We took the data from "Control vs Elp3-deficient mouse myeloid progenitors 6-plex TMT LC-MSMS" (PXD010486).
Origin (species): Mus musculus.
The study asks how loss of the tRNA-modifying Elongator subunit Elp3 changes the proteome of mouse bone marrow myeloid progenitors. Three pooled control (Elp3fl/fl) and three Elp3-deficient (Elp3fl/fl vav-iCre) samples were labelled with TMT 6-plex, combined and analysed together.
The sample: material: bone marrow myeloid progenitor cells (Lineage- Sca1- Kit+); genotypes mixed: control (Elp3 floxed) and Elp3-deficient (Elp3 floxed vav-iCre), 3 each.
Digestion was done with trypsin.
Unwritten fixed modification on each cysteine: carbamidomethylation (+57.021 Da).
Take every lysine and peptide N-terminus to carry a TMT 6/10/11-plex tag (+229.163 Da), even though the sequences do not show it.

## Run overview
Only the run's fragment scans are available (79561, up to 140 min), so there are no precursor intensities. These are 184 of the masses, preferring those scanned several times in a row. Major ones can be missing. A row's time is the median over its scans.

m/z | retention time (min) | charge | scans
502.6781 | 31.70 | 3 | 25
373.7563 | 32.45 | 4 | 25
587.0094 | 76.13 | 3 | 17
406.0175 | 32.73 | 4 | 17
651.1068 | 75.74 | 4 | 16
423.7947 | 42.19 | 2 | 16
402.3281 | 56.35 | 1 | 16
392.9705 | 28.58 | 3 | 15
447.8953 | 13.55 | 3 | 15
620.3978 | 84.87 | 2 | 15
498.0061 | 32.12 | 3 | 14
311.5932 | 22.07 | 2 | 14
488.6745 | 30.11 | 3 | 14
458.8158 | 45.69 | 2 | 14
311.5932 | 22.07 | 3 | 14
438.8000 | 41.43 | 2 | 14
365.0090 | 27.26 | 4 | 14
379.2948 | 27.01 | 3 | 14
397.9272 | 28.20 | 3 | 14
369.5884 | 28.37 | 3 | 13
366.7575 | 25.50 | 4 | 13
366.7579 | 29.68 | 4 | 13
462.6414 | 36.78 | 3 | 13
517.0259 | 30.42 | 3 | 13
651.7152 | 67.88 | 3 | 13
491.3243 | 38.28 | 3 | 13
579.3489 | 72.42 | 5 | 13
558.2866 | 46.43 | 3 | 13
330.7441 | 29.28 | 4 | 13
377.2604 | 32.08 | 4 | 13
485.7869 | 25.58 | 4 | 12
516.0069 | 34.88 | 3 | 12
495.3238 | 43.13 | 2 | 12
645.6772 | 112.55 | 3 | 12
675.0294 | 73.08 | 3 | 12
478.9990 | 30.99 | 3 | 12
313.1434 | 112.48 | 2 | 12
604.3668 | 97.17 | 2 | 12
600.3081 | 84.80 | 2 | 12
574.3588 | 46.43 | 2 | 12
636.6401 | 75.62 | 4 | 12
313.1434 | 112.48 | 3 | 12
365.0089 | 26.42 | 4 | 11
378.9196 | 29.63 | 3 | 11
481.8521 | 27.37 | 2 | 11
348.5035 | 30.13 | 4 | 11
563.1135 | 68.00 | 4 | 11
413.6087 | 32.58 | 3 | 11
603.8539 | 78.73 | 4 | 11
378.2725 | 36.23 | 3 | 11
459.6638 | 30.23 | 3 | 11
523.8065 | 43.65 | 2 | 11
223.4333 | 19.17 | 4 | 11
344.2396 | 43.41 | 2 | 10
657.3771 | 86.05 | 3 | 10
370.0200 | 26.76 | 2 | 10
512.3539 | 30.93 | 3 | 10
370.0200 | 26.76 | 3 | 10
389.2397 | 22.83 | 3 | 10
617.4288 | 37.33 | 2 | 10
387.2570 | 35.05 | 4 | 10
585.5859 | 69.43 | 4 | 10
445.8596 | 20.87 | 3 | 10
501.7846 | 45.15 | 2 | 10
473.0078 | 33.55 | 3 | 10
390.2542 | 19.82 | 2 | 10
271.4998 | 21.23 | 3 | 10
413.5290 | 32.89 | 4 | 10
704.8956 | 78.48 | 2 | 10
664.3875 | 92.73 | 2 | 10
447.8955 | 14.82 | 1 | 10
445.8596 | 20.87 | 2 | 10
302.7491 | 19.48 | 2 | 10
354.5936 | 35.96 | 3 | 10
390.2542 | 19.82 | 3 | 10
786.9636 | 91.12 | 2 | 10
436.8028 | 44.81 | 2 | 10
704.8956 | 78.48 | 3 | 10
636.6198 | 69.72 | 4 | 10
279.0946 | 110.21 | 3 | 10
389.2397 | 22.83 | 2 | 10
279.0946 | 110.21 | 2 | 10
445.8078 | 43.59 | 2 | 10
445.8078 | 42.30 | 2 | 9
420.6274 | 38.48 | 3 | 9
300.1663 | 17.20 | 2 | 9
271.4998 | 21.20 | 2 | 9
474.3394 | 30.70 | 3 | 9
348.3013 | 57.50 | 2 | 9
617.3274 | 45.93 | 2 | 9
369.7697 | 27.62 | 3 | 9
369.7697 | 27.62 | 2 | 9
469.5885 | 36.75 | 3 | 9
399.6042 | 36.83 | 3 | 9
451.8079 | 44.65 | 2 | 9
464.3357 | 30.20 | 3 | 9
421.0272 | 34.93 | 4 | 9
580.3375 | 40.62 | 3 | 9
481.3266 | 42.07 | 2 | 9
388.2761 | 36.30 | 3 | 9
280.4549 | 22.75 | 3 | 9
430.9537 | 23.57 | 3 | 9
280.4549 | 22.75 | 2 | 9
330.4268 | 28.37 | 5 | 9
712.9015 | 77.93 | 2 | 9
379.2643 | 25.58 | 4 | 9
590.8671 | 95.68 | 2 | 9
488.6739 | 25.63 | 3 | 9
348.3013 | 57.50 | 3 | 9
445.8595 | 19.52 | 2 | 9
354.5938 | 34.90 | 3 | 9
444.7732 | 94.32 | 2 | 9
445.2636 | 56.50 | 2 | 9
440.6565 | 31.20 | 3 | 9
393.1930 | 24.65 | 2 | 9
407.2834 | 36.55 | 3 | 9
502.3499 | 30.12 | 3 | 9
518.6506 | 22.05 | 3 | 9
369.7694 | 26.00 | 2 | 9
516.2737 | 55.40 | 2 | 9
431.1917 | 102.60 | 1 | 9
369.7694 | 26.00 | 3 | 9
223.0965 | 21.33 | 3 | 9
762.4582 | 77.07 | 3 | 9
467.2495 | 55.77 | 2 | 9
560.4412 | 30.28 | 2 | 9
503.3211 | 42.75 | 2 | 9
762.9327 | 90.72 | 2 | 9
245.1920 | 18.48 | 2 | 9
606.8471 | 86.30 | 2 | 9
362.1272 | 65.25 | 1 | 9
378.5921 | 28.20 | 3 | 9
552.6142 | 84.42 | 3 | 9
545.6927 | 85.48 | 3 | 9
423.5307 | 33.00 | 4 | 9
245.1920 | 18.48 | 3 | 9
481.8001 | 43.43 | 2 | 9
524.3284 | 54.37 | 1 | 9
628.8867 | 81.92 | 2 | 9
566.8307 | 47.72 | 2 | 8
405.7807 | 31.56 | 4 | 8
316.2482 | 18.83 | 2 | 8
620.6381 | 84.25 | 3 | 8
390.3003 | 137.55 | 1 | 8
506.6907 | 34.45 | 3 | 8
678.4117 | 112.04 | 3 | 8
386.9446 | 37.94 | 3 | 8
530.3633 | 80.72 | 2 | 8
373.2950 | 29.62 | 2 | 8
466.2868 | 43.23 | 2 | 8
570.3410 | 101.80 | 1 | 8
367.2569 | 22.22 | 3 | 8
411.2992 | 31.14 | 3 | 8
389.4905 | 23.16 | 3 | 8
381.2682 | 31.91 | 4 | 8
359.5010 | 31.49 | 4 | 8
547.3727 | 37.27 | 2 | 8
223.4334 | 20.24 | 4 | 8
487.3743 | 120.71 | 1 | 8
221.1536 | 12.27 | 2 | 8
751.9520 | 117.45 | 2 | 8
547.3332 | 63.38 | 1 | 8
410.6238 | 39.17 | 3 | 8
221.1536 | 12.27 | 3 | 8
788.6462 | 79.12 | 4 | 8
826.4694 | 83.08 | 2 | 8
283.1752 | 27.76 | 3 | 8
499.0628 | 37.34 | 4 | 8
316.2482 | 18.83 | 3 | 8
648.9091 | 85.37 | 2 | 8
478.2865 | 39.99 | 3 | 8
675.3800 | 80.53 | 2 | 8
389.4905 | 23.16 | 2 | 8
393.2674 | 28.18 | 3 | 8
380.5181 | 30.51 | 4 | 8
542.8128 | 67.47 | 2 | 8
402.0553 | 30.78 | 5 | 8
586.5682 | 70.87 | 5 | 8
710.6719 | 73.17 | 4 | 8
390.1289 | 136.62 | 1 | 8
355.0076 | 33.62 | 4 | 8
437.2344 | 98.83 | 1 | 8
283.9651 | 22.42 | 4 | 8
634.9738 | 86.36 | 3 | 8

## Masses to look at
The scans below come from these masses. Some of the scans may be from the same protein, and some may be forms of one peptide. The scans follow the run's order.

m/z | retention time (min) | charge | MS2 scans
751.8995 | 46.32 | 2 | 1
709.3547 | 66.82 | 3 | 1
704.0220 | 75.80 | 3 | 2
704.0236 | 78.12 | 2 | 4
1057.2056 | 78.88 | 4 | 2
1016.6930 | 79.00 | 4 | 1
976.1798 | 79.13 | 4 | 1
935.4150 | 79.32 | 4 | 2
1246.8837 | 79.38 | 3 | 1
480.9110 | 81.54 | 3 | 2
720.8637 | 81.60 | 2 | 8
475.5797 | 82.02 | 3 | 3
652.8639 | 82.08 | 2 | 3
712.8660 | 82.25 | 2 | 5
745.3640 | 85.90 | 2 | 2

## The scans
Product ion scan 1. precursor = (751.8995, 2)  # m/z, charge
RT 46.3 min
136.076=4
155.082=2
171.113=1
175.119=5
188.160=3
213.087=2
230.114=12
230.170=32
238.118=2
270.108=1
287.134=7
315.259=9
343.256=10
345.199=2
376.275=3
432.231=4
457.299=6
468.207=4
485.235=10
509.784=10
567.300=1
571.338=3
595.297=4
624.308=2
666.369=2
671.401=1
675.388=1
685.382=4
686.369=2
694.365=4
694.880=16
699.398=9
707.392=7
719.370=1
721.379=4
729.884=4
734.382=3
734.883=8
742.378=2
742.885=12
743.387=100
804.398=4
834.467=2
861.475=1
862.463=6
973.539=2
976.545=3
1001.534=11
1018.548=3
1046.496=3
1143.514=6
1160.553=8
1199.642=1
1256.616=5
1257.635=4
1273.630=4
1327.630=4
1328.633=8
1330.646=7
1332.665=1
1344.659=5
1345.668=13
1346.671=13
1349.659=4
Shortlist:
1) LNNQYRPTGPN [99%]
Annotation: y2 (230.114) | y3 (287.134) | y5 (485.235) | y7 (804.398) | y9 (1046.496) | y10 (1160.553) | b1 (343.256) | b2 (457.299) | b3 (571.338) | b4 (699.398) | b5 (862.463) | b6 (1018.548) | b6(2+) (509.784) | y2-NH3 (213.087) | y3-NH3 (270.108) | y5-NH3 (468.207) | y6-NH3 (624.308) | y10-NH3 (1143.514) | b6-NH3 (1001.534) | b8-NH3 (1199.642) | a1 (315.259) | a4 (671.401) | a5 (834.467) | precursor-H2O(2+) (742.885) | precursor-NH3(2+) (743.387) | internal GP (155.082) | Y immonium (136.076) | whole tag (230.170)

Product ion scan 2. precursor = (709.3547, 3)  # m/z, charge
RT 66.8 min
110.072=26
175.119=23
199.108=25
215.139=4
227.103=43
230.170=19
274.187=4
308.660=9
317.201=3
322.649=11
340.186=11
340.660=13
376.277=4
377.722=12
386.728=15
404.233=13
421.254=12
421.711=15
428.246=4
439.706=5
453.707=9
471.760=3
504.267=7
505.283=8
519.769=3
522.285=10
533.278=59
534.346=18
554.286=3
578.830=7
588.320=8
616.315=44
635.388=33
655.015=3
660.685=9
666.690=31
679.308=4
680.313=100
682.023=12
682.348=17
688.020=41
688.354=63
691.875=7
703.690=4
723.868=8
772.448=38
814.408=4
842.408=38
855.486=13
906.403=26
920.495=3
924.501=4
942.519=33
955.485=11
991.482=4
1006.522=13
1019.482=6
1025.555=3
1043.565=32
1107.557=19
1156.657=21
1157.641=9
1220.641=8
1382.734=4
Shortlist:
1) SSEM(+15.99)PELTSM(+15.99)HTLFVR [99%]
Annotation: y1 (175.119) | y2 (274.187) | y3 (421.254) | y4 (534.346) | y5 (635.388) | y6 (772.448) | y6(2+) (386.728) | y8 (1006.522) | y9 (1107.557) | y9(2+) (554.286) | y10 (1220.641) | y12(2+) (723.868) | b1 (317.201) | b2 (404.233) | b3 (533.278) | b4 (680.313) | b6 (906.403) | b7 (1019.482) | y6-H2O(2+) (377.722) | y7-CH4SO (855.486) | y8-CH4SO (942.519) | y9-CH4SO (1043.565) | y9-CH4SO(2+) (522.285) | y12-CH4SO (1382.734) | y12-CH4SO(2+) (691.875) | b4-CH4SO (616.315) | b6-CH4SO (842.408) | a3 (505.283) | precursor-CH4SO(3+) (688.020) | precursor-NH3(3+) (703.690) | internal PE-CO (199.108) | internal LT (215.139) | internal PE (227.103) | internal PEL (340.186) | H immonium (110.072) | whole tag (230.170) | precursor-CH4SO(3+) M+1 (688.354)

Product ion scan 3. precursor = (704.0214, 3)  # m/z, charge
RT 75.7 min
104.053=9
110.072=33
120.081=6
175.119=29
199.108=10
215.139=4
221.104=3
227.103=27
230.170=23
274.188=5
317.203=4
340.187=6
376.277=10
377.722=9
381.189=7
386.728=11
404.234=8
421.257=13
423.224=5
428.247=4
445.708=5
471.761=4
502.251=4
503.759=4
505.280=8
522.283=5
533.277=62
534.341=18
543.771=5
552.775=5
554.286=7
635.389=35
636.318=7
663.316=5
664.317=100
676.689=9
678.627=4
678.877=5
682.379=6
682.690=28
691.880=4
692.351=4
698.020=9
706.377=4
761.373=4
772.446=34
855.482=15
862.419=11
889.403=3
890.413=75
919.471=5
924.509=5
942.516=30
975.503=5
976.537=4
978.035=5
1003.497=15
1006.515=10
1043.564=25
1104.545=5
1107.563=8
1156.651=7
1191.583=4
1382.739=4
Compared with scan 2, this peptide measures about 16.00 Da lighter. Recurring here: scan 2's y3, y4, y5, y6, y6(2+), y8, y9 and y9(2+). Moved by the same mass: that scan's b4 to 664.317, b6 to 890.413, b7 to 1003.497.
Shortlist:
1) SSEMPELTSM(+15.99)HTLFVR [99%]
Annotation: y1 (175.119) | y2 (274.188) | y3 (421.257) | y4 (534.341) | y5 (635.389) | y6 (772.446) | y6(2+) (386.728) | y8 (1006.515) | y8(2+) (503.759) | y9 (1107.563) | y9(2+) (554.286) | b1 (317.203) | b2 (404.234) | b3 (533.277) | b4 (664.317) | b5 (761.373) | b6 (890.413) | b7 (1003.497) | b8 (1104.545) | b9 (1191.583) | y6-H2O(2+) (377.722) | y7-CH4SO (855.482) | y8-CH4SO (942.516) | y8-CH4SO(2+) (471.761) | y9-CH4SO (1043.564) | y9-CH4SO(2+) (522.283) | y10-CH4SO (1156.651) | y12-CH4SO (1382.739) | a3 (505.280) | a6 (862.419) | a7 (975.503) | precursor-CH4SO(3+) (682.690) | precursor-H2O(3+) (698.020) | internal PE-CO (199.108) | internal LT (215.139) | internal PE (227.103) | internal PEL (340.187) | M immonium (104.053) | H immonium (110.072) | F immonium (120.081) | whole tag (230.170)

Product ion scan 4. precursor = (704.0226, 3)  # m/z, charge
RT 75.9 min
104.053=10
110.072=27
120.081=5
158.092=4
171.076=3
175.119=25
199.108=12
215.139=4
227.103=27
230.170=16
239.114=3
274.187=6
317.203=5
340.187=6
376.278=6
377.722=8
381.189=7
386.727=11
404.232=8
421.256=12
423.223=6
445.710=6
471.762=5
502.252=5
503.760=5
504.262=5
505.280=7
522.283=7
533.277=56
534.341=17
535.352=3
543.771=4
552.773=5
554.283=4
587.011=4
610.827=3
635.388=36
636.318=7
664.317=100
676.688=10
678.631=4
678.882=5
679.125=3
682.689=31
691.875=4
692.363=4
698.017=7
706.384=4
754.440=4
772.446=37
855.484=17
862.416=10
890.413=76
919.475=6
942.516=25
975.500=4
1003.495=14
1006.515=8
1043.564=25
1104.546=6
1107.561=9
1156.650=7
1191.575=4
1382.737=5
Same precursor as scan 3 and at about the same time. Recurring here: scan 3's y4, y5, y6, y6(2+), y8, y8(2+), y9 and y9(2+).
Shortlist:
1) SSEMPELTSM(+15.99)HTLFVR [99%]
Annotation: y1 (175.119) | y2 (274.187) | y3 (421.256) | y4 (534.341) | y5 (635.388) | y6 (772.446) | y6(2+) (386.727) | y7 (919.475) | y8 (1006.515) | y8(2+) (503.760) | y9 (1107.561) | y9(2+) (554.283) | y10(2+) (610.827) | b1 (317.203) | b2 (404.232) | b3 (533.277) | b4 (664.317) | b6 (890.413) | b7 (1003.495) | b8 (1104.546) | b9 (1191.575) | y1-NH3 (158.092) | y6-H2O (754.440) | y6-H2O(2+) (377.722) | y7-CH4SO (855.484) | y8-CH4SO (942.516) | y8-CH4SO(2+) (471.762) | y9-CH4SO (1043.564) | y9-CH4SO(2+) (522.283) | y10-CH4SO (1156.650) | y12-CH4SO (1382.737) | a3 (505.280) | a4 (636.318) | a6 (862.416) | a7 (975.500) | precursor-CH4SO(3+) (682.689) | precursor-H2O(3+) (698.017) | internal PE-CO (199.108) | internal LT (215.139) | internal PE (227.103) | internal HT (239.114) | internal PEL (340.187) | M immonium (104.053) | H immonium (110.072) | F immonium (120.081) | whole tag (230.170) | y8(2+) M+1 (504.262)

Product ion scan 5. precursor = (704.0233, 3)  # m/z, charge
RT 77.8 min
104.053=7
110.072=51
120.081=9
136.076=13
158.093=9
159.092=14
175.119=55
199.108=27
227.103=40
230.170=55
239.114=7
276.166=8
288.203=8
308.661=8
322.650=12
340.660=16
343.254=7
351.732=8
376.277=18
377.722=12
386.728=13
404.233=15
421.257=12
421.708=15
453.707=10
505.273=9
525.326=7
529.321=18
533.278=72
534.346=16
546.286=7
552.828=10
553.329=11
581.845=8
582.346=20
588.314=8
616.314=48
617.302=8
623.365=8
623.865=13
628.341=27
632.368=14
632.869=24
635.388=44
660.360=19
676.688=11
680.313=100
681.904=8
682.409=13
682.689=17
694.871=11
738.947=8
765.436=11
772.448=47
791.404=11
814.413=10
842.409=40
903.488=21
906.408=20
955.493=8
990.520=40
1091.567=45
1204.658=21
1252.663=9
Same precursor as scan 4, but 2 min later. A modification may sit on another residue here, which would move the fragments between the two sites. Recurring here: that scan's b2, b3, y1, y3, y4, y5, y6 and y6(2+).
Shortlist:
1) SSEM(+15.99)PELTSMHTLFVR [99%]
Annotation: y1 (175.119) | y3 (421.257) | y4 (534.346) | y5 (635.388) | y6 (772.448) | y6(2+) (386.728) | y7 (903.488) | y8 (990.520) | y9 (1091.567) | y9(2+) (546.286) | y10 (1204.658) | b2 (404.233) | b3 (533.278) | b4 (680.313) | b6 (906.408) | y1-NH3 (158.093) | y6-H2O(2+) (377.722) | b4-CH4SO (616.314) | b6-CH4SO (842.409) | b7-CH4SO (955.493) | precursor-CH4SO(3+) (682.689) | internal PE-CO (199.108) | internal PE (227.103) | internal HT (239.114) | M immonium (104.053) | H immonium (110.072) | F immonium (120.081) | whole tag (230.170)

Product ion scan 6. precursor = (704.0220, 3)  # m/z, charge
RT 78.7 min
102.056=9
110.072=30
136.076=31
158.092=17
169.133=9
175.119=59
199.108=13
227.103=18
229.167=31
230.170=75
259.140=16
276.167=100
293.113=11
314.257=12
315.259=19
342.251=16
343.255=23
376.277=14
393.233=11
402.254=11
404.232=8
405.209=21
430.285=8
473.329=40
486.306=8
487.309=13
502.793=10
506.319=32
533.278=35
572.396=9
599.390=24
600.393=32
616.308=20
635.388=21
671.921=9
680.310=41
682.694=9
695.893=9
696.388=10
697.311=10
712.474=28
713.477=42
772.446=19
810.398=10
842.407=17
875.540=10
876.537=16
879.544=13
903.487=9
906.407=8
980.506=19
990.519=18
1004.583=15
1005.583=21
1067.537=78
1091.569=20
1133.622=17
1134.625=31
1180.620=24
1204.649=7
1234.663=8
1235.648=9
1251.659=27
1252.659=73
The same precursor as scan 4, but 3 min later. A modification may sit on another residue here, which would move the fragments between the two sites. Shared peaks include that scan's b2, b3, y1, y5 and y6.
Shortlist:
1) SSEM(+15.99)PELTSMHTLFVR [99%]
Annotation: y1 (175.119) | y5 (635.388) | y6 (772.446) | y7 (903.487) | y8 (990.519) | y9 (1091.569) | y10 (1204.649) | b2 (404.232) | b3 (533.278) | b4 (680.310) | b6 (906.407) | y1-NH3 (158.092) | b6-CH4SO (842.407) | E immonium (102.056) | H immonium (110.072) | whole tag (230.170)

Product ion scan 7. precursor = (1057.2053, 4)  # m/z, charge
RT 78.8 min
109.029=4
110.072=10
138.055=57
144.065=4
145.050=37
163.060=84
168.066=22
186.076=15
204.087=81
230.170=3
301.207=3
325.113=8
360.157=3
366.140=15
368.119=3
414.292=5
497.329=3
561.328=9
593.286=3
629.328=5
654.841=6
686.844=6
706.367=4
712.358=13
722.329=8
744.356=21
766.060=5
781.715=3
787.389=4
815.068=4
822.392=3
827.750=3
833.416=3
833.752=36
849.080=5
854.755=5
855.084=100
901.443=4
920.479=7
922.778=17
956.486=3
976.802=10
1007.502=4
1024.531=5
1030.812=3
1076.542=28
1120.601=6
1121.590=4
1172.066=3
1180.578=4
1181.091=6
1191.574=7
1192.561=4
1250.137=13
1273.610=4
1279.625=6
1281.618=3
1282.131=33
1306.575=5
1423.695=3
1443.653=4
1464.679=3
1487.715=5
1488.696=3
Shortlist:
1) ALM(+15.99)PFDSLHDDPCLLTN(+1864.63)R with an M+1 precursor [90%]
Annotation: b1 (301.207) | b2 (414.292) | b3 (561.328) | b6 (920.479) | b7 (1007.502) | b8 (1120.601) | b9(2+) (629.328) | b10(2+) (686.844) | b11 (1487.715) | b11(2+) (744.356) | b3-CH4SO (497.329) | ox HexNAc fragment (138.055) | ox HexNAc fragment (144.065) | ox HexNAc-2H2O (168.066) | ox HexNAc-H2O (186.076) | ox HexNAc (204.087) | ox HexHexNAc (366.140) | Y0(3+) (787.389) | Y1(3+) (855.084) | Y2(3+) (922.778) | Y3(3+) (976.802) | Y4(3+) (1030.812) | Y0(2+) (1180.578) | Y1(2+) (1282.131) | Y3(2+) (1464.679) | internal PFD (360.157) | internal HDD (368.119) | H immonium (110.072) | whole tag (230.170)

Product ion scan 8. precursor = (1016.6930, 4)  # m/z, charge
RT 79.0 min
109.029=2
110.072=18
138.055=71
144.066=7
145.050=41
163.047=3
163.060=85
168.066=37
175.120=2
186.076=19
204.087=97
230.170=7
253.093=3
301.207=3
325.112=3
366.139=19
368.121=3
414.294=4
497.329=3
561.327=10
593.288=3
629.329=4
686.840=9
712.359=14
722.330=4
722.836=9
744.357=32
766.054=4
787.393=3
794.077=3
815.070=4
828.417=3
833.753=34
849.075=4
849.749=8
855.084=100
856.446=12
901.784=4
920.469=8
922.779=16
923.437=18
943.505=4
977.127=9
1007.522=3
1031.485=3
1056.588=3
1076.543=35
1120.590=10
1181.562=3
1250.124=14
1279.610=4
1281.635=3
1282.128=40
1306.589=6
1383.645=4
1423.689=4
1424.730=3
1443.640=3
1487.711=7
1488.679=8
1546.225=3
Shortlist:
1) ALM(+15.99)PFDSLHDDPCLLTN(+1702.58)R with an M+1 precursor [90%]
Annotation: y1 (175.120) | b1 (301.207) | b2 (414.294) | b3 (561.327) | b6 (920.469) | b7 (1007.522) | b8 (1120.590) | b9(2+) (629.329) | b10(2+) (686.840) | b11 (1487.711) | b11(2+) (744.357) | y7-NH3 (856.446) | y12-NH3 (1423.689) | b3-CH4SO (497.329) | b7-CH4SO (943.505) | b8-CH4SO (1056.588) | ox HexNAc fragment (138.055) | ox HexNAc fragment (144.066) | ox HexNAc-2H2O (168.066) | ox HexNAc-H2O (186.076) | ox HexNAc (204.087) | ox HexHexNAc (366.139) | Y0(3+) (787.393) | Y1(3+) (855.084) | Y2(3+) (922.779) | Y1(2+) (1282.128) | Y2(2+) (1383.645) | internal HD (253.093) | internal HDD (368.121) | H immonium (110.072) | whole tag (230.170)

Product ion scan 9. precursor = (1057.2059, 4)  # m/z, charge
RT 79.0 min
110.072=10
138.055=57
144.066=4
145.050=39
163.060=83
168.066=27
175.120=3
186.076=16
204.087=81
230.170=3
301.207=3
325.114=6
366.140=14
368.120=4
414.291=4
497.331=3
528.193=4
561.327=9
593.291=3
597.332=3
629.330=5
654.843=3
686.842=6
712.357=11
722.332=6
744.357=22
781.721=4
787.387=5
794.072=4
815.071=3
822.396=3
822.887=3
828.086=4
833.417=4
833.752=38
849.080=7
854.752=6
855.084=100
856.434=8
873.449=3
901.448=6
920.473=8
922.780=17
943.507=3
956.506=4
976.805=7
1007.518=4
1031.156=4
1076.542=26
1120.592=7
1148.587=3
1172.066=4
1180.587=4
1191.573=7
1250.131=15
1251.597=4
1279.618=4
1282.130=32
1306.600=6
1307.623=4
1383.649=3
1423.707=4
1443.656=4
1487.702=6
Shortlist:
1) ALM(+15.99)PFDSLHDDPCLLTN(+1864.63)R with an M+1 precursor [90%]
Annotation: y1 (175.120) | b1 (301.207) | b2 (414.291) | b3 (561.327) | b6 (920.473) | b7 (1007.518) | b8 (1120.592) | b9(2+) (629.330) | b10(2+) (686.842) | b11 (1487.702) | b11(2+) (744.357) | y7-NH3 (856.434) | b3-CH4SO (497.331) | b7-CH4SO (943.507) | b11-CH4SO (1423.707) | ox HexNAc fragment (138.055) | ox HexNAc fragment (144.066) | ox HexNAc-2H2O (168.066) | ox HexNAc-H2O (186.076) | ox HexNAc (204.087) | ox HexHexNAc (366.140) | ox Hex2HexNAc (528.193) | Y0(3+) (787.387) | Y1(3+) (855.084) | Y2(3+) (922.780) | Y3(3+) (976.805) | Y0(2+) (1180.587) | Y1(2+) (1282.130) | Y2(2+) (1383.649) | internal HDD (368.120) | H immonium (110.072) | whole tag (230.170)

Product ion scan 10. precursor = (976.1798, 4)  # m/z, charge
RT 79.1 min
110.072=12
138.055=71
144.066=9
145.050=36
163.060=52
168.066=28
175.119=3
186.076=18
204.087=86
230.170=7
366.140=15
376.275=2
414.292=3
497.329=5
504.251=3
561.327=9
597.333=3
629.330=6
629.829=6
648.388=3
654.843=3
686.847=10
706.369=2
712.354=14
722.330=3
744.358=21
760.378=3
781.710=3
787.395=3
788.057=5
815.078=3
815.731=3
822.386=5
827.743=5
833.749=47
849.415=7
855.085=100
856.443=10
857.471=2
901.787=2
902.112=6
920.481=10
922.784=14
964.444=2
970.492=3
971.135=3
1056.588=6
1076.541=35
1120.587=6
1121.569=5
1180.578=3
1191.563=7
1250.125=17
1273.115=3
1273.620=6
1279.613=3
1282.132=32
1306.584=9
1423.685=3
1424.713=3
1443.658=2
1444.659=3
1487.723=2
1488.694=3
Shortlist:
1) ALM(+15.99)PFDSLHDDPCLLTN(+1540.53)R with an M+1 precursor [90%]
Annotation: y1 (175.119) | b2 (414.292) | b3 (561.327) | b6 (920.481) | b8 (1120.587) | b9(2+) (629.330) | b10(2+) (686.847) | b11 (1487.723) | b11(2+) (744.358) | y7-NH3 (856.443) | y8-H2O (970.492) | y12-NH3 (1423.685) | b3-CH4SO (497.329) | b8-CH4SO (1056.588) | ox HexNAc fragment (138.055) | ox HexNAc fragment (144.066) | ox HexNAc-2H2O (168.066) | ox HexNAc-H2O (186.076) | ox HexNAc (204.087) | ox HexHexNAc (366.140) | Y0(3+) (787.395) | Y1(3+) (855.085) | Y2(3+) (922.784) | Y0(2+) (1180.578) | Y1(2+) (1282.132) | H immonium (110.072) | whole tag (230.170) | b9(2+) M+1 (629.829)

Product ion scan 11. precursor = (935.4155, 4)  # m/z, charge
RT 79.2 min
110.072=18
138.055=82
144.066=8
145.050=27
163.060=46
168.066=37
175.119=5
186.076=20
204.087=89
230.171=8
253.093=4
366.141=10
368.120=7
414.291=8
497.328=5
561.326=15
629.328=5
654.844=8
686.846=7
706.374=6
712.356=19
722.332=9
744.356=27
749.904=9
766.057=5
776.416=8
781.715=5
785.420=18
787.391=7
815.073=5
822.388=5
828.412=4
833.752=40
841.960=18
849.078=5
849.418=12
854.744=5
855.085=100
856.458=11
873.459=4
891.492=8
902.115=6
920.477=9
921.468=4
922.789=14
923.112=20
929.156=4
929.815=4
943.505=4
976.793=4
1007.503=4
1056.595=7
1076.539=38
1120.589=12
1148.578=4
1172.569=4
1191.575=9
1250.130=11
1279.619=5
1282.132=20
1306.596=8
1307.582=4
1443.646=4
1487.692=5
Shortlist:
1) ALM(+15.99)PFDSLHDDPCLLTN(+1378.48)R [90%]
Annotation: y1 (175.119) | y6 (776.416) | y7 (873.459) | b2 (414.291) | b3 (561.326) | b6 (920.477) | b7 (1007.503) | b8 (1120.589) | b9(2+) (629.328) | b10(2+) (686.846) | b11 (1487.692) | b11(2+) (744.356) | b3-CH4SO (497.328) | b7-CH4SO (943.505) | b8-CH4SO (1056.595) | ox HexNAc fragment (138.055) | ox HexNAc fragment (144.066) | ox HexNAc-2H2O (168.066) | ox HexNAc-H2O (186.076) | ox HexNAc (204.087) | ox HexHexNAc (366.141) | Y0(3+) (787.391) | Y1(3+) (855.085) | Y3(3+) (976.793) | Y1(2+) (1282.132) | internal HD (253.093) | internal HDD (368.120) | H immonium (110.072) | whole tag (230.171)

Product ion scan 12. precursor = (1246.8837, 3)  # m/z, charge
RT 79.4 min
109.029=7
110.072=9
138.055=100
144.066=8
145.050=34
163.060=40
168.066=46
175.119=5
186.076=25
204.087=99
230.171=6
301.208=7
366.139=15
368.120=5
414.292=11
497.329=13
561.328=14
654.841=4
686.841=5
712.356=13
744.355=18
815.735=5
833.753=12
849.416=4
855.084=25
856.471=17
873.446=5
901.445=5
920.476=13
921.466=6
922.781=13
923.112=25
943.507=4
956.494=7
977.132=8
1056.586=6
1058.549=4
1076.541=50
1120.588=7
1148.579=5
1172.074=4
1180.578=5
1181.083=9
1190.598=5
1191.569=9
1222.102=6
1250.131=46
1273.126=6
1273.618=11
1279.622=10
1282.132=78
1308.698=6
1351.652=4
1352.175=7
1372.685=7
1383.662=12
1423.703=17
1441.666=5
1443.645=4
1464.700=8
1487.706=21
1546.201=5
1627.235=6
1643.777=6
Shortlist:
1) ALM(+15.99)PFDSLHDDPCLLTN(+1378.48)R [90%]
Annotation: y1 (175.119) | b1 (301.208) | b2 (414.292) | b3 (561.328) | b6 (920.476) | b8 (1120.588) | b10 (1372.685) | b10(2+) (686.841) | b11 (1487.706) | b11(2+) (744.355) | b3-CH4SO (497.329) | b7-CH4SO (943.507) | b11-CH4SO (1423.703) | ox HexNAc fragment (138.055) | ox HexNAc fragment (144.066) | ox HexNAc-2H2O (168.066) | ox HexNAc-H2O (186.076) | ox HexNAc (204.087) | ox HexHexNAc (366.139) | Y1(3+) (855.084) | Y2(3+) (922.781) | Y0(2+) (1180.578) | Y1(2+) (1282.132) | Y2(2+) (1383.662) | Y3(2+) (1464.700) | internal HDD (368.120) | H immonium (110.072) | whole tag (230.171) | Y2(3+) M+1 (923.112) | Y0(2+) M+1 (1181.083)

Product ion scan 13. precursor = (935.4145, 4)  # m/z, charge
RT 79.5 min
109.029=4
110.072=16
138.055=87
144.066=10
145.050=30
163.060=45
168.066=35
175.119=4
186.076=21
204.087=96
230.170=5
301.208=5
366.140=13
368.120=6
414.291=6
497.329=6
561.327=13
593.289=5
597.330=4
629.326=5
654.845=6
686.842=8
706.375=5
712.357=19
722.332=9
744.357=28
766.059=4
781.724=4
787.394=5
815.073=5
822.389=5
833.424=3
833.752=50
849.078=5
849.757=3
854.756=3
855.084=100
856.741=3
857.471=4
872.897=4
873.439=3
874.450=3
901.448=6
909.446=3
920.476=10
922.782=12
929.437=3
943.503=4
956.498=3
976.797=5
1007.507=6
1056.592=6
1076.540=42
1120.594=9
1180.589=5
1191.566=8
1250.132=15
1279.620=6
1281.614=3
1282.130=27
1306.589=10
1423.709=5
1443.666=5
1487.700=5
Shortlist:
1) ALM(+15.99)PFDSLHDDPCLLTN(+1378.48)R [90%]
Annotation: y1 (175.119) | b1 (301.208) | b2 (414.291) | b3 (561.327) | b6 (920.476) | b7 (1007.507) | b8 (1120.594) | b9(2+) (629.326) | b10(2+) (686.842) | b11 (1487.700) | b11(2+) (744.357) | b13(2+) (872.897) | b14(2+) (929.437) | b3-CH4SO (497.329) | b7-CH4SO (943.503) | b8-CH4SO (1056.592) | b11-CH4SO (1423.709) | ox HexNAc fragment (138.055) | ox HexNAc fragment (144.066) | ox HexNAc-2H2O (168.066) | ox HexNAc-H2O (186.076) | ox HexNAc (204.087) | ox HexHexNAc (366.140) | Y0(3+) (787.394) | Y1(3+) (855.084) | Y2(3+) (922.782) | Y3(3+) (976.797) | Y0(2+) (1180.589) | Y1(2+) (1282.130) | internal HDD (368.120) | H immonium (110.072) | whole tag (230.170)

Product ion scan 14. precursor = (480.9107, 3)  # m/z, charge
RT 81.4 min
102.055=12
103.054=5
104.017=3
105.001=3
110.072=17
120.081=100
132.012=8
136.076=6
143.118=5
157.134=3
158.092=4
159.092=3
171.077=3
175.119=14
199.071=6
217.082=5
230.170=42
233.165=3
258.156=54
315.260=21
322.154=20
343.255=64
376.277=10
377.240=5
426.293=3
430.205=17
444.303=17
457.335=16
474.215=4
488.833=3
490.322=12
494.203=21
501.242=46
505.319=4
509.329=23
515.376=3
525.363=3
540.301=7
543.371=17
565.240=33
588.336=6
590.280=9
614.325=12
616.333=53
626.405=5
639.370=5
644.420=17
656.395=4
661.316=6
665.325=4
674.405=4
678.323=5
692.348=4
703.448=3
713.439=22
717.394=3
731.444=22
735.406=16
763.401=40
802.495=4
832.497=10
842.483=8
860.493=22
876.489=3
Shortlist:
1) IP(+15.99)CFLAGDM(+15.99)R [90%]
Annotation: y1 (175.119) | y2 (322.154) | y4 (494.203) | y5 (565.240) | y6 (678.323) | b1 (343.255) | b3 (616.333) | b4 (763.401) | b5 (876.489) | y1-NH3 (158.092) | y2-CH4SO (258.156) | y4-CH4SO (430.205) | y5-CH4SO (501.242) | y6-CH4SO (614.325) | a1 (315.260) | a3 (588.336) | a4 (735.406) | F immonium (120.081) | whole tag (230.170)

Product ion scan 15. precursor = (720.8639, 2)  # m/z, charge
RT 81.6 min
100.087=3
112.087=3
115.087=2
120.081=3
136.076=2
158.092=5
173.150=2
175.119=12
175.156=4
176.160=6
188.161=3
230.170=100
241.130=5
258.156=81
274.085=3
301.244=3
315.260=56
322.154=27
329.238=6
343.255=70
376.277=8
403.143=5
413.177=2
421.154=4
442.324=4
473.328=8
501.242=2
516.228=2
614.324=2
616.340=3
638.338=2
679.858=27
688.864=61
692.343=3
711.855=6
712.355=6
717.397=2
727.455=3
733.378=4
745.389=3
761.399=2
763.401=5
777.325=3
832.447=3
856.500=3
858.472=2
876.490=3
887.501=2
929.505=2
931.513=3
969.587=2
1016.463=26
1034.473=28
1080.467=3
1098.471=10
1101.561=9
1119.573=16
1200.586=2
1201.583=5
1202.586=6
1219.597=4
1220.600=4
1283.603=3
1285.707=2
Same neutral mass as scan 14, in a different charge state and at about the same time. Shared peaks include scan 14's b1, b4, b5, y1 and y2.
Shortlist:
1) IP(+15.99)CFLAGDM(+15.99)R [75%]
Annotation: y1 (175.119) | y2 (322.154) | y9 (1098.471) | b1 (343.255) | b4 (763.401) | b5 (876.490) | b8 (1119.573) | y1-NH3 (158.092) | y2-CH4SO (258.156) | y5-CH4SO (501.242) | y6-CH4SO (614.324) | y7-CH4SO (761.399) | y9-CH4SO (1034.473) | y9-H2O (1080.467) | b4-H2O (745.389) | b5-H2O (858.472) | b6-H2O (929.505) | b8-H2O (1101.561) | a1 (315.260) | precursor-CH4SO(2+) (688.864) | precursor-H2O(2+) (711.855) | precursor-NH3(2+) (712.355) | internal P(+15.99)CF (421.154) | R-NH3 immonium (112.087) | F immonium (120.081) | whole tag (230.170)

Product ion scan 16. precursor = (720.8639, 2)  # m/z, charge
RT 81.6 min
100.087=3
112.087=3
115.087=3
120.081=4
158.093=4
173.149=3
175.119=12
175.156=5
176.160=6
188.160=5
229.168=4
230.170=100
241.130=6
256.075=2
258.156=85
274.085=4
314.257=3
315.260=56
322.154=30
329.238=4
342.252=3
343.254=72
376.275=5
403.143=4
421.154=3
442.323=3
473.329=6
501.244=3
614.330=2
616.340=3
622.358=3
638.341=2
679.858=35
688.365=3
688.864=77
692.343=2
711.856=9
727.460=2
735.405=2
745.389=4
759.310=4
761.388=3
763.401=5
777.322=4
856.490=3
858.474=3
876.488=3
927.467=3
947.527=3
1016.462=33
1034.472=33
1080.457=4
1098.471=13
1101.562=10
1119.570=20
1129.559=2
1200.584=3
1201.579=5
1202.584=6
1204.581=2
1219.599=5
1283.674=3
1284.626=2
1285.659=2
Same neutral mass as scan 14, at another charge and at about the same time. Recurring here: scan 14's b1, b4, b5, y1 and y2.
Shortlist:
1) IP(+15.99)CFLAGDM(+15.99)R [75%]
Annotation: y1 (175.119) | y2 (322.154) | y9 (1098.471) | b1 (343.254) | b4 (763.401) | b5 (876.488) | b6 (947.527) | b8 (1119.570) | y1-NH3 (158.093) | y2-CH4SO (258.156) | y5-CH4SO (501.244) | y6-CH4SO (614.330) | y9-CH4SO (1034.472) | y9-H2O (1080.457) | b4-H2O (745.389) | b5-H2O (858.474) | b8-H2O (1101.562) | a1 (315.260) | a4 (735.405) | precursor-CH4SO(2+) (688.864) | precursor-H2O(2+) (711.856) | internal P(+15.99)CF (421.154) | R-NH3 immonium (112.087) | F immonium (120.081) | whole tag (230.170)

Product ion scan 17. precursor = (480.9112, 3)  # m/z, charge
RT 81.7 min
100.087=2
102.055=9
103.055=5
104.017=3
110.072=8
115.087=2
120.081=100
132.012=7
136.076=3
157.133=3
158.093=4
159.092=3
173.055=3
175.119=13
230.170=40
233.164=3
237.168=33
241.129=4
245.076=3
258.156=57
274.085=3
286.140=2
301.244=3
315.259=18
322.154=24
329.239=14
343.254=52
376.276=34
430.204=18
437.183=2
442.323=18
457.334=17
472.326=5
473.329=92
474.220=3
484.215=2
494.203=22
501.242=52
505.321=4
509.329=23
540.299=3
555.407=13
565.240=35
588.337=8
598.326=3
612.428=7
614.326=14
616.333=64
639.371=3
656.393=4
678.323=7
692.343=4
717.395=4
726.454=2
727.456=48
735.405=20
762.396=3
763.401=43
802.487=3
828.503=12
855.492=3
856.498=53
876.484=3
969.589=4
Same precursor as scan 14 and at about the same time. Shared peaks include that scan's b3, b4, b5, y1, y2, y4, y5 and y6.
Shortlist:
1) IP(+15.99)CFLAGDM(+15.99)R [90%]
Annotation: y1 (175.119) | y2 (322.154) | y3 (437.183) | y4 (494.203) | y5 (565.240) | y6 (678.323) | b1 (343.254) | b3 (616.333) | b4 (763.401) | b5 (876.484) | y1-NH3 (158.093) | y2-CH4SO (258.156) | y4-CH4SO (430.204) | y5-CH4SO (501.242) | y6-CH4SO (614.326) | y8-H2O(2+) (484.215) | b3-H2O (598.326) | a1 (315.259) | a3 (588.337) | a4 (735.405) | F immonium (120.081) | whole tag (230.170)

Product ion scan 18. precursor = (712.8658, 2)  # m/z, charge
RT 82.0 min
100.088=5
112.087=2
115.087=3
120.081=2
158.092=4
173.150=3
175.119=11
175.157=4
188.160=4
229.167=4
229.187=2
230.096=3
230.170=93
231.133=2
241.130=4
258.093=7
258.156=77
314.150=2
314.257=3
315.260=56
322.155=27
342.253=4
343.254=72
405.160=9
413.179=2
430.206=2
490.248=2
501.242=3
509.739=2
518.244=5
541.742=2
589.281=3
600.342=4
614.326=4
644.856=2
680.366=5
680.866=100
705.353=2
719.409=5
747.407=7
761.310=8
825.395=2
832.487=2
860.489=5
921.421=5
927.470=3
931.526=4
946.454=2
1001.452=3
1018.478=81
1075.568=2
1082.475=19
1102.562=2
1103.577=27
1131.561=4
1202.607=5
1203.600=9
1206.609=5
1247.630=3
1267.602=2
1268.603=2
Compared with scan 14, the neutral mass is about 15.99 Da lighter. The peaks in common include that scan's b1, y1 and y2. Shifted by that mass: that scan's b3 to 600.342, b4 to 747.407, b5 to 860.489.
Shortlist:
1) IPCFLAGDM(+15.99)R [99%]
Annotation: y1 (175.119) | y2 (322.155) | y7 (825.395) | y9 (1082.475) | y9(2+) (541.742) | b1 (343.254) | b3 (600.342) | b4 (747.407) | b5 (860.489) | b6 (931.526) | b8 (1103.577) | y1-NH3 (158.092) | y2-CH4SO (258.156) | y4-CH4SO (430.206) | y5-CH4SO (501.242) | y6-CH4SO (614.326) | y8-CH4SO (921.421) | y9-CH4SO (1018.478) | y9-CH4SO(2+) (509.739) | a1 (315.260) | a4 (719.409) | precursor-CH4SO(2+) (680.866) | internal PCF (405.160) | internal PCFL (518.244) | internal PCFLA (589.281) | R-NH3 immonium (112.087) | F immonium (120.081) | whole tag (230.170)

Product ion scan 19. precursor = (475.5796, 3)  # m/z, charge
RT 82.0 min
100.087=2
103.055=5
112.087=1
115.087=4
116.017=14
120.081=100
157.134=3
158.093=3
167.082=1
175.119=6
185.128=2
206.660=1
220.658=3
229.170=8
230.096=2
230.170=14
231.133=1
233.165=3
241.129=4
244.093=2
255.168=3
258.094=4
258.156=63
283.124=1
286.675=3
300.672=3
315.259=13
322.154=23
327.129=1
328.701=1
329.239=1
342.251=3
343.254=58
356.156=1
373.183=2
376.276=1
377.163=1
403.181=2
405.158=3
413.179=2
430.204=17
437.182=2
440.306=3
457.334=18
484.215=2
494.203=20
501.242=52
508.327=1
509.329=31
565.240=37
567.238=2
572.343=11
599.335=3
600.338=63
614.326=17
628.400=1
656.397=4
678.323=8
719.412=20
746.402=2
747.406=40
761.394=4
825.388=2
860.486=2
The same neutral mass as scan 18, in a different charge state and at about the same time. Recurring here: scan 18's b1, b3, b4, b5, y1, y2 and y7.
Shortlist:
1) IPCFLAGDM(+15.99)R [99%]
Annotation: y1 (175.119) | y2 (322.154) | y3 (437.182) | y4 (494.203) | y5 (565.240) | y5(2+) (283.124) | y6 (678.323) | y7 (825.388) | b1 (343.254) | b2 (440.306) | b3 (600.338) | b4 (747.406) | b5 (860.486) | y1-NH3 (158.093) | y2-CH4SO (258.156) | y3-CH4SO (373.183) | y4-CH4SO (430.204) | y5-CH4SO (501.242) | y6-CH4SO (614.326) | y7-CH4SO (761.394) | y8-H2O(2+) (484.215) | a1 (315.259) | a3 (572.343) | a4 (719.412) | internal LA-CO (157.134) | internal LA (185.128) | internal AGD (244.093) | internal PCF (405.158) | R-NH3 immonium (112.087) | F immonium (120.081) | whole tag (230.170)

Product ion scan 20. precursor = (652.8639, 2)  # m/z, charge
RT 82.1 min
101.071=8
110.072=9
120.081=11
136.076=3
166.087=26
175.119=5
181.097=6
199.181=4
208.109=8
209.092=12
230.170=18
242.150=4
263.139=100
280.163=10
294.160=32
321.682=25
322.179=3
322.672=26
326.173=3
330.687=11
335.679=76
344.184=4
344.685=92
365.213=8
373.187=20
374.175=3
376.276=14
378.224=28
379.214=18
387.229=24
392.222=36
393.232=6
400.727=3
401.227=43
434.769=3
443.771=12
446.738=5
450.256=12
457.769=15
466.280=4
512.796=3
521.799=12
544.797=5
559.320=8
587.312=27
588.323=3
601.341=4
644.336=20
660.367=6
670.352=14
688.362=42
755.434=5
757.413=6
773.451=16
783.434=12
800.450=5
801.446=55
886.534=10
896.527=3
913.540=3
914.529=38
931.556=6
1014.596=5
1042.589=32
Shortlist:
1) YGHTLIQPF [99%]
Annotation: y1 (166.087) | y2 (263.139) | b1 (393.232) | b2 (450.256) | b3 (587.312) | b4 (688.362) | b4(2+) (344.685) | b5 (801.446) | b5(2+) (401.227) | b6 (914.529) | b6(2+) (457.769) | b7 (1042.589) | b7(2+) (521.799) | y3-H2O (373.187) | y3-NH3 (374.175) | b4-H2O (670.352) | b4-H2O(2+) (335.679) | b5-H2O (783.434) | b5-H2O(2+) (392.222) | b6-H2O (896.527) | b7-H2O(2+) (512.796) | a3 (559.320) | a4 (660.367) | a5 (773.451) | a6 (886.534) | a7 (1014.596) | internal IQ (242.150) | Q immonium (101.071) | H immonium (110.072) | F immonium (120.081) | Y immonium (136.076) | whole tag (230.170)

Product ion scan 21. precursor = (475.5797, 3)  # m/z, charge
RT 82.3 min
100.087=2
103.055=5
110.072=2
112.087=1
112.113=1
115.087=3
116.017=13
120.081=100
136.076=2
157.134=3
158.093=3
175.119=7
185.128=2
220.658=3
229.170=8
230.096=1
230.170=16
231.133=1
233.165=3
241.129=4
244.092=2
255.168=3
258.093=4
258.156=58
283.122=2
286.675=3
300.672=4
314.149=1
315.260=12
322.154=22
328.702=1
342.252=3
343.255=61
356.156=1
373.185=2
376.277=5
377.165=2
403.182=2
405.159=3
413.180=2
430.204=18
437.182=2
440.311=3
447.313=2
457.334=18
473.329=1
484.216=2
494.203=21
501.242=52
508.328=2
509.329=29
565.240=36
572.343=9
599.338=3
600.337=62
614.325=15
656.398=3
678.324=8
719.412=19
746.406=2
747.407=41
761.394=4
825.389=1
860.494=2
The same neutral mass as scan 18, in a different charge state and at about the same time. The peaks in common include that scan's b1, b3, b4, b5, y1, y2 and y7.
Shortlist:
1) IPCFLAGDM(+15.99)R [99%]
Annotation: y1 (175.119) | y2 (322.154) | y3 (437.182) | y4 (494.203) | y5 (565.240) | y5(2+) (283.122) | y6 (678.324) | y7 (825.389) | b1 (343.255) | b2 (440.311) | b3 (600.337) | b4 (747.407) | b5 (860.494) | y1-NH3 (158.093) | y2-CH4SO (258.156) | y3-CH4SO (373.185) | y4-CH4SO (430.204) | y5-CH4SO (501.242) | y6-CH4SO (614.325) | y7-CH4SO (761.394) | a1 (315.260) | a3 (572.343) | a4 (719.412) | internal LA-CO (157.134) | internal LA (185.128) | internal PC-CO (230.096) | internal AGD (244.092) | internal PC (258.093) | internal PCF (405.159) | R-NH3 immonium (112.087) | F immonium (120.081) | whole tag (230.170)

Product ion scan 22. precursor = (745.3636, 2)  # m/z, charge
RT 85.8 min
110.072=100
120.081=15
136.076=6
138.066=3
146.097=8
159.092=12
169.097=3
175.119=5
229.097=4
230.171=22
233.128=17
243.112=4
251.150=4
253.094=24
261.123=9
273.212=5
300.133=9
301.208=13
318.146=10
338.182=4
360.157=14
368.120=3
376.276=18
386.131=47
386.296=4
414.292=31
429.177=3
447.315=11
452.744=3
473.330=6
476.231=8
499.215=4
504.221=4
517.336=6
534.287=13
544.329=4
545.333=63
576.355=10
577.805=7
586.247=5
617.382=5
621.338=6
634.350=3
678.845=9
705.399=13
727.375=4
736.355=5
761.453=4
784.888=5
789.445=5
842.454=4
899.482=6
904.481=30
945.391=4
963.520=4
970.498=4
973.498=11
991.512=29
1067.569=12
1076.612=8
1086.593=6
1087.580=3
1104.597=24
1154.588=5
Shortlist:
1) ALMPFDSLHDD [99%]
Annotation: y3 (386.131) | y4 (499.215) | y5 (586.247) | y8 (945.391) | b1 (301.208) | b2 (414.292) | b3 (545.333) | b6 (904.481) | b7 (991.512) | b8 (1104.597) | b9(2+) (621.338) | b10(2+) (678.845) | y3-H2O (368.120) | b7-H2O (973.498) | b8-H2O (1086.593) | a1 (273.212) | a2 (386.296) | a3 (517.336) | a7 (963.520) | precursor-H2O(2+) (736.355) | internal LH (251.150) | internal HD (253.094) | internal SLH (338.182) | internal PFD (360.157) | H immonium (110.072) | F immonium (120.081) | whole tag (230.171)

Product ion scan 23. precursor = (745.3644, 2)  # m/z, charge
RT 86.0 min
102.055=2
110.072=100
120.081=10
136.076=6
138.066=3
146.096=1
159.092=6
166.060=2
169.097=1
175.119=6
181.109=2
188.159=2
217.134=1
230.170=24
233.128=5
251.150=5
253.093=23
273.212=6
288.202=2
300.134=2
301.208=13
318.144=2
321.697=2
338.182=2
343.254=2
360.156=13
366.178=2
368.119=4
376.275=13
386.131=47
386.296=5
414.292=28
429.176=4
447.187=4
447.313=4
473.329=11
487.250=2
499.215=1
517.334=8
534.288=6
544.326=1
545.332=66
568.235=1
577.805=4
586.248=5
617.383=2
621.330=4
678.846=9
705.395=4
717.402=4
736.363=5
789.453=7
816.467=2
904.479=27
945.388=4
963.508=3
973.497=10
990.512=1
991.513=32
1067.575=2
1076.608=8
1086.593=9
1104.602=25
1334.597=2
The same precursor as scan 22 and at about the same time. The peaks in common include scan 22's b7, b8, b9(2+), b10(2+), y3, y4, y5 and y8.
Shortlist:
1) ALMPFDSLHDD [99%]
Annotation: y3 (386.131) | y4 (499.215) | y5 (586.248) | y8 (945.388) | b1 (301.208) | b2 (414.292) | b3 (545.332) | b5 (789.453) | b6 (904.479) | b7 (991.513) | b8 (1104.602) | b9(2+) (621.330) | b10(2+) (678.846) | y3-H2O (368.119) | y5-H2O (568.235) | b7-H2O (973.497) | b8-H2O (1086.593) | a1 (273.212) | a2 (386.296) | a3 (517.334) | a8 (1076.608) | precursor-H2O(2+) (736.363) | internal LH (251.150) | internal HD (253.093) | internal SLH (338.182) | internal PFD (360.156) | internal LHD (366.178) | internal PFDS (447.187) | H immonium (110.072) | F immonium (120.081) | whole tag (230.170)

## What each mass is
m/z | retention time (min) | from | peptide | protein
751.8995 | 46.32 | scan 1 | LNNQYRPTGPN | Mpo
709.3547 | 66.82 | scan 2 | SSEM(+15.99)PELTSM(+15.99)HTLFVR | Mpo
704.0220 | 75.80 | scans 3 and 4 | SSEMPELTSM(+15.99)HTLFVR | Mpo
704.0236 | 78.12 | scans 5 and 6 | SSEM(+15.99)PELTSMHTLFVR | Mpo
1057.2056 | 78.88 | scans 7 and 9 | ALM(+15.99)PFDSLHDDPCLLTN(+1864.63)R with an M+1 precursor | Mpo
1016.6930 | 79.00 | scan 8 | ALM(+15.99)PFDSLHDDPCLLTN(+1702.58)R with an M+1 precursor | Mpo
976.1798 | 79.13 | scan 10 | ALM(+15.99)PFDSLHDDPCLLTN(+1540.53)R with an M+1 precursor | Mpo
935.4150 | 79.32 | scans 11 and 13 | ALM(+15.99)PFDSLHDDPCLLTN(+1378.48)R | Mpo
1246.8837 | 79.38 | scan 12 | ALM(+15.99)PFDSLHDDPCLLTN(+1378.48)R | Mpo
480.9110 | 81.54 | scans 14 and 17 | IP(+15.99)CFLAGDM(+15.99)R | Mpo
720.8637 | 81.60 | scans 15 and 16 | IP(+15.99)CFLAGDM(+15.99)R (uncertain) | Mpo, if the peptide is right
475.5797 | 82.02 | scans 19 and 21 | IPCFLAGDM(+15.99)R | Mpo
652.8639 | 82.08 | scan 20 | YGHTLIQPF | Mpo
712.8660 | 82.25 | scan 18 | IPCFLAGDM(+15.99)R | Mpo
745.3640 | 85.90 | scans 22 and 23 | ALMPFDSLHDD | Mpo

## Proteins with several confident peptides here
- Scans 1, 2, 3, 4, 5, 6, 7, 8, 9, 10, 11, 12, 13, 14, 17, 18, 19, 20, 21, 22 and 23: 6 peptides of Myeloperoxidase (Mpo, P11247). These scans cover residues 349-366, 370-395, 474-482 and 486-496 of its 718 residues. Scans 15 and 16 may belong here too.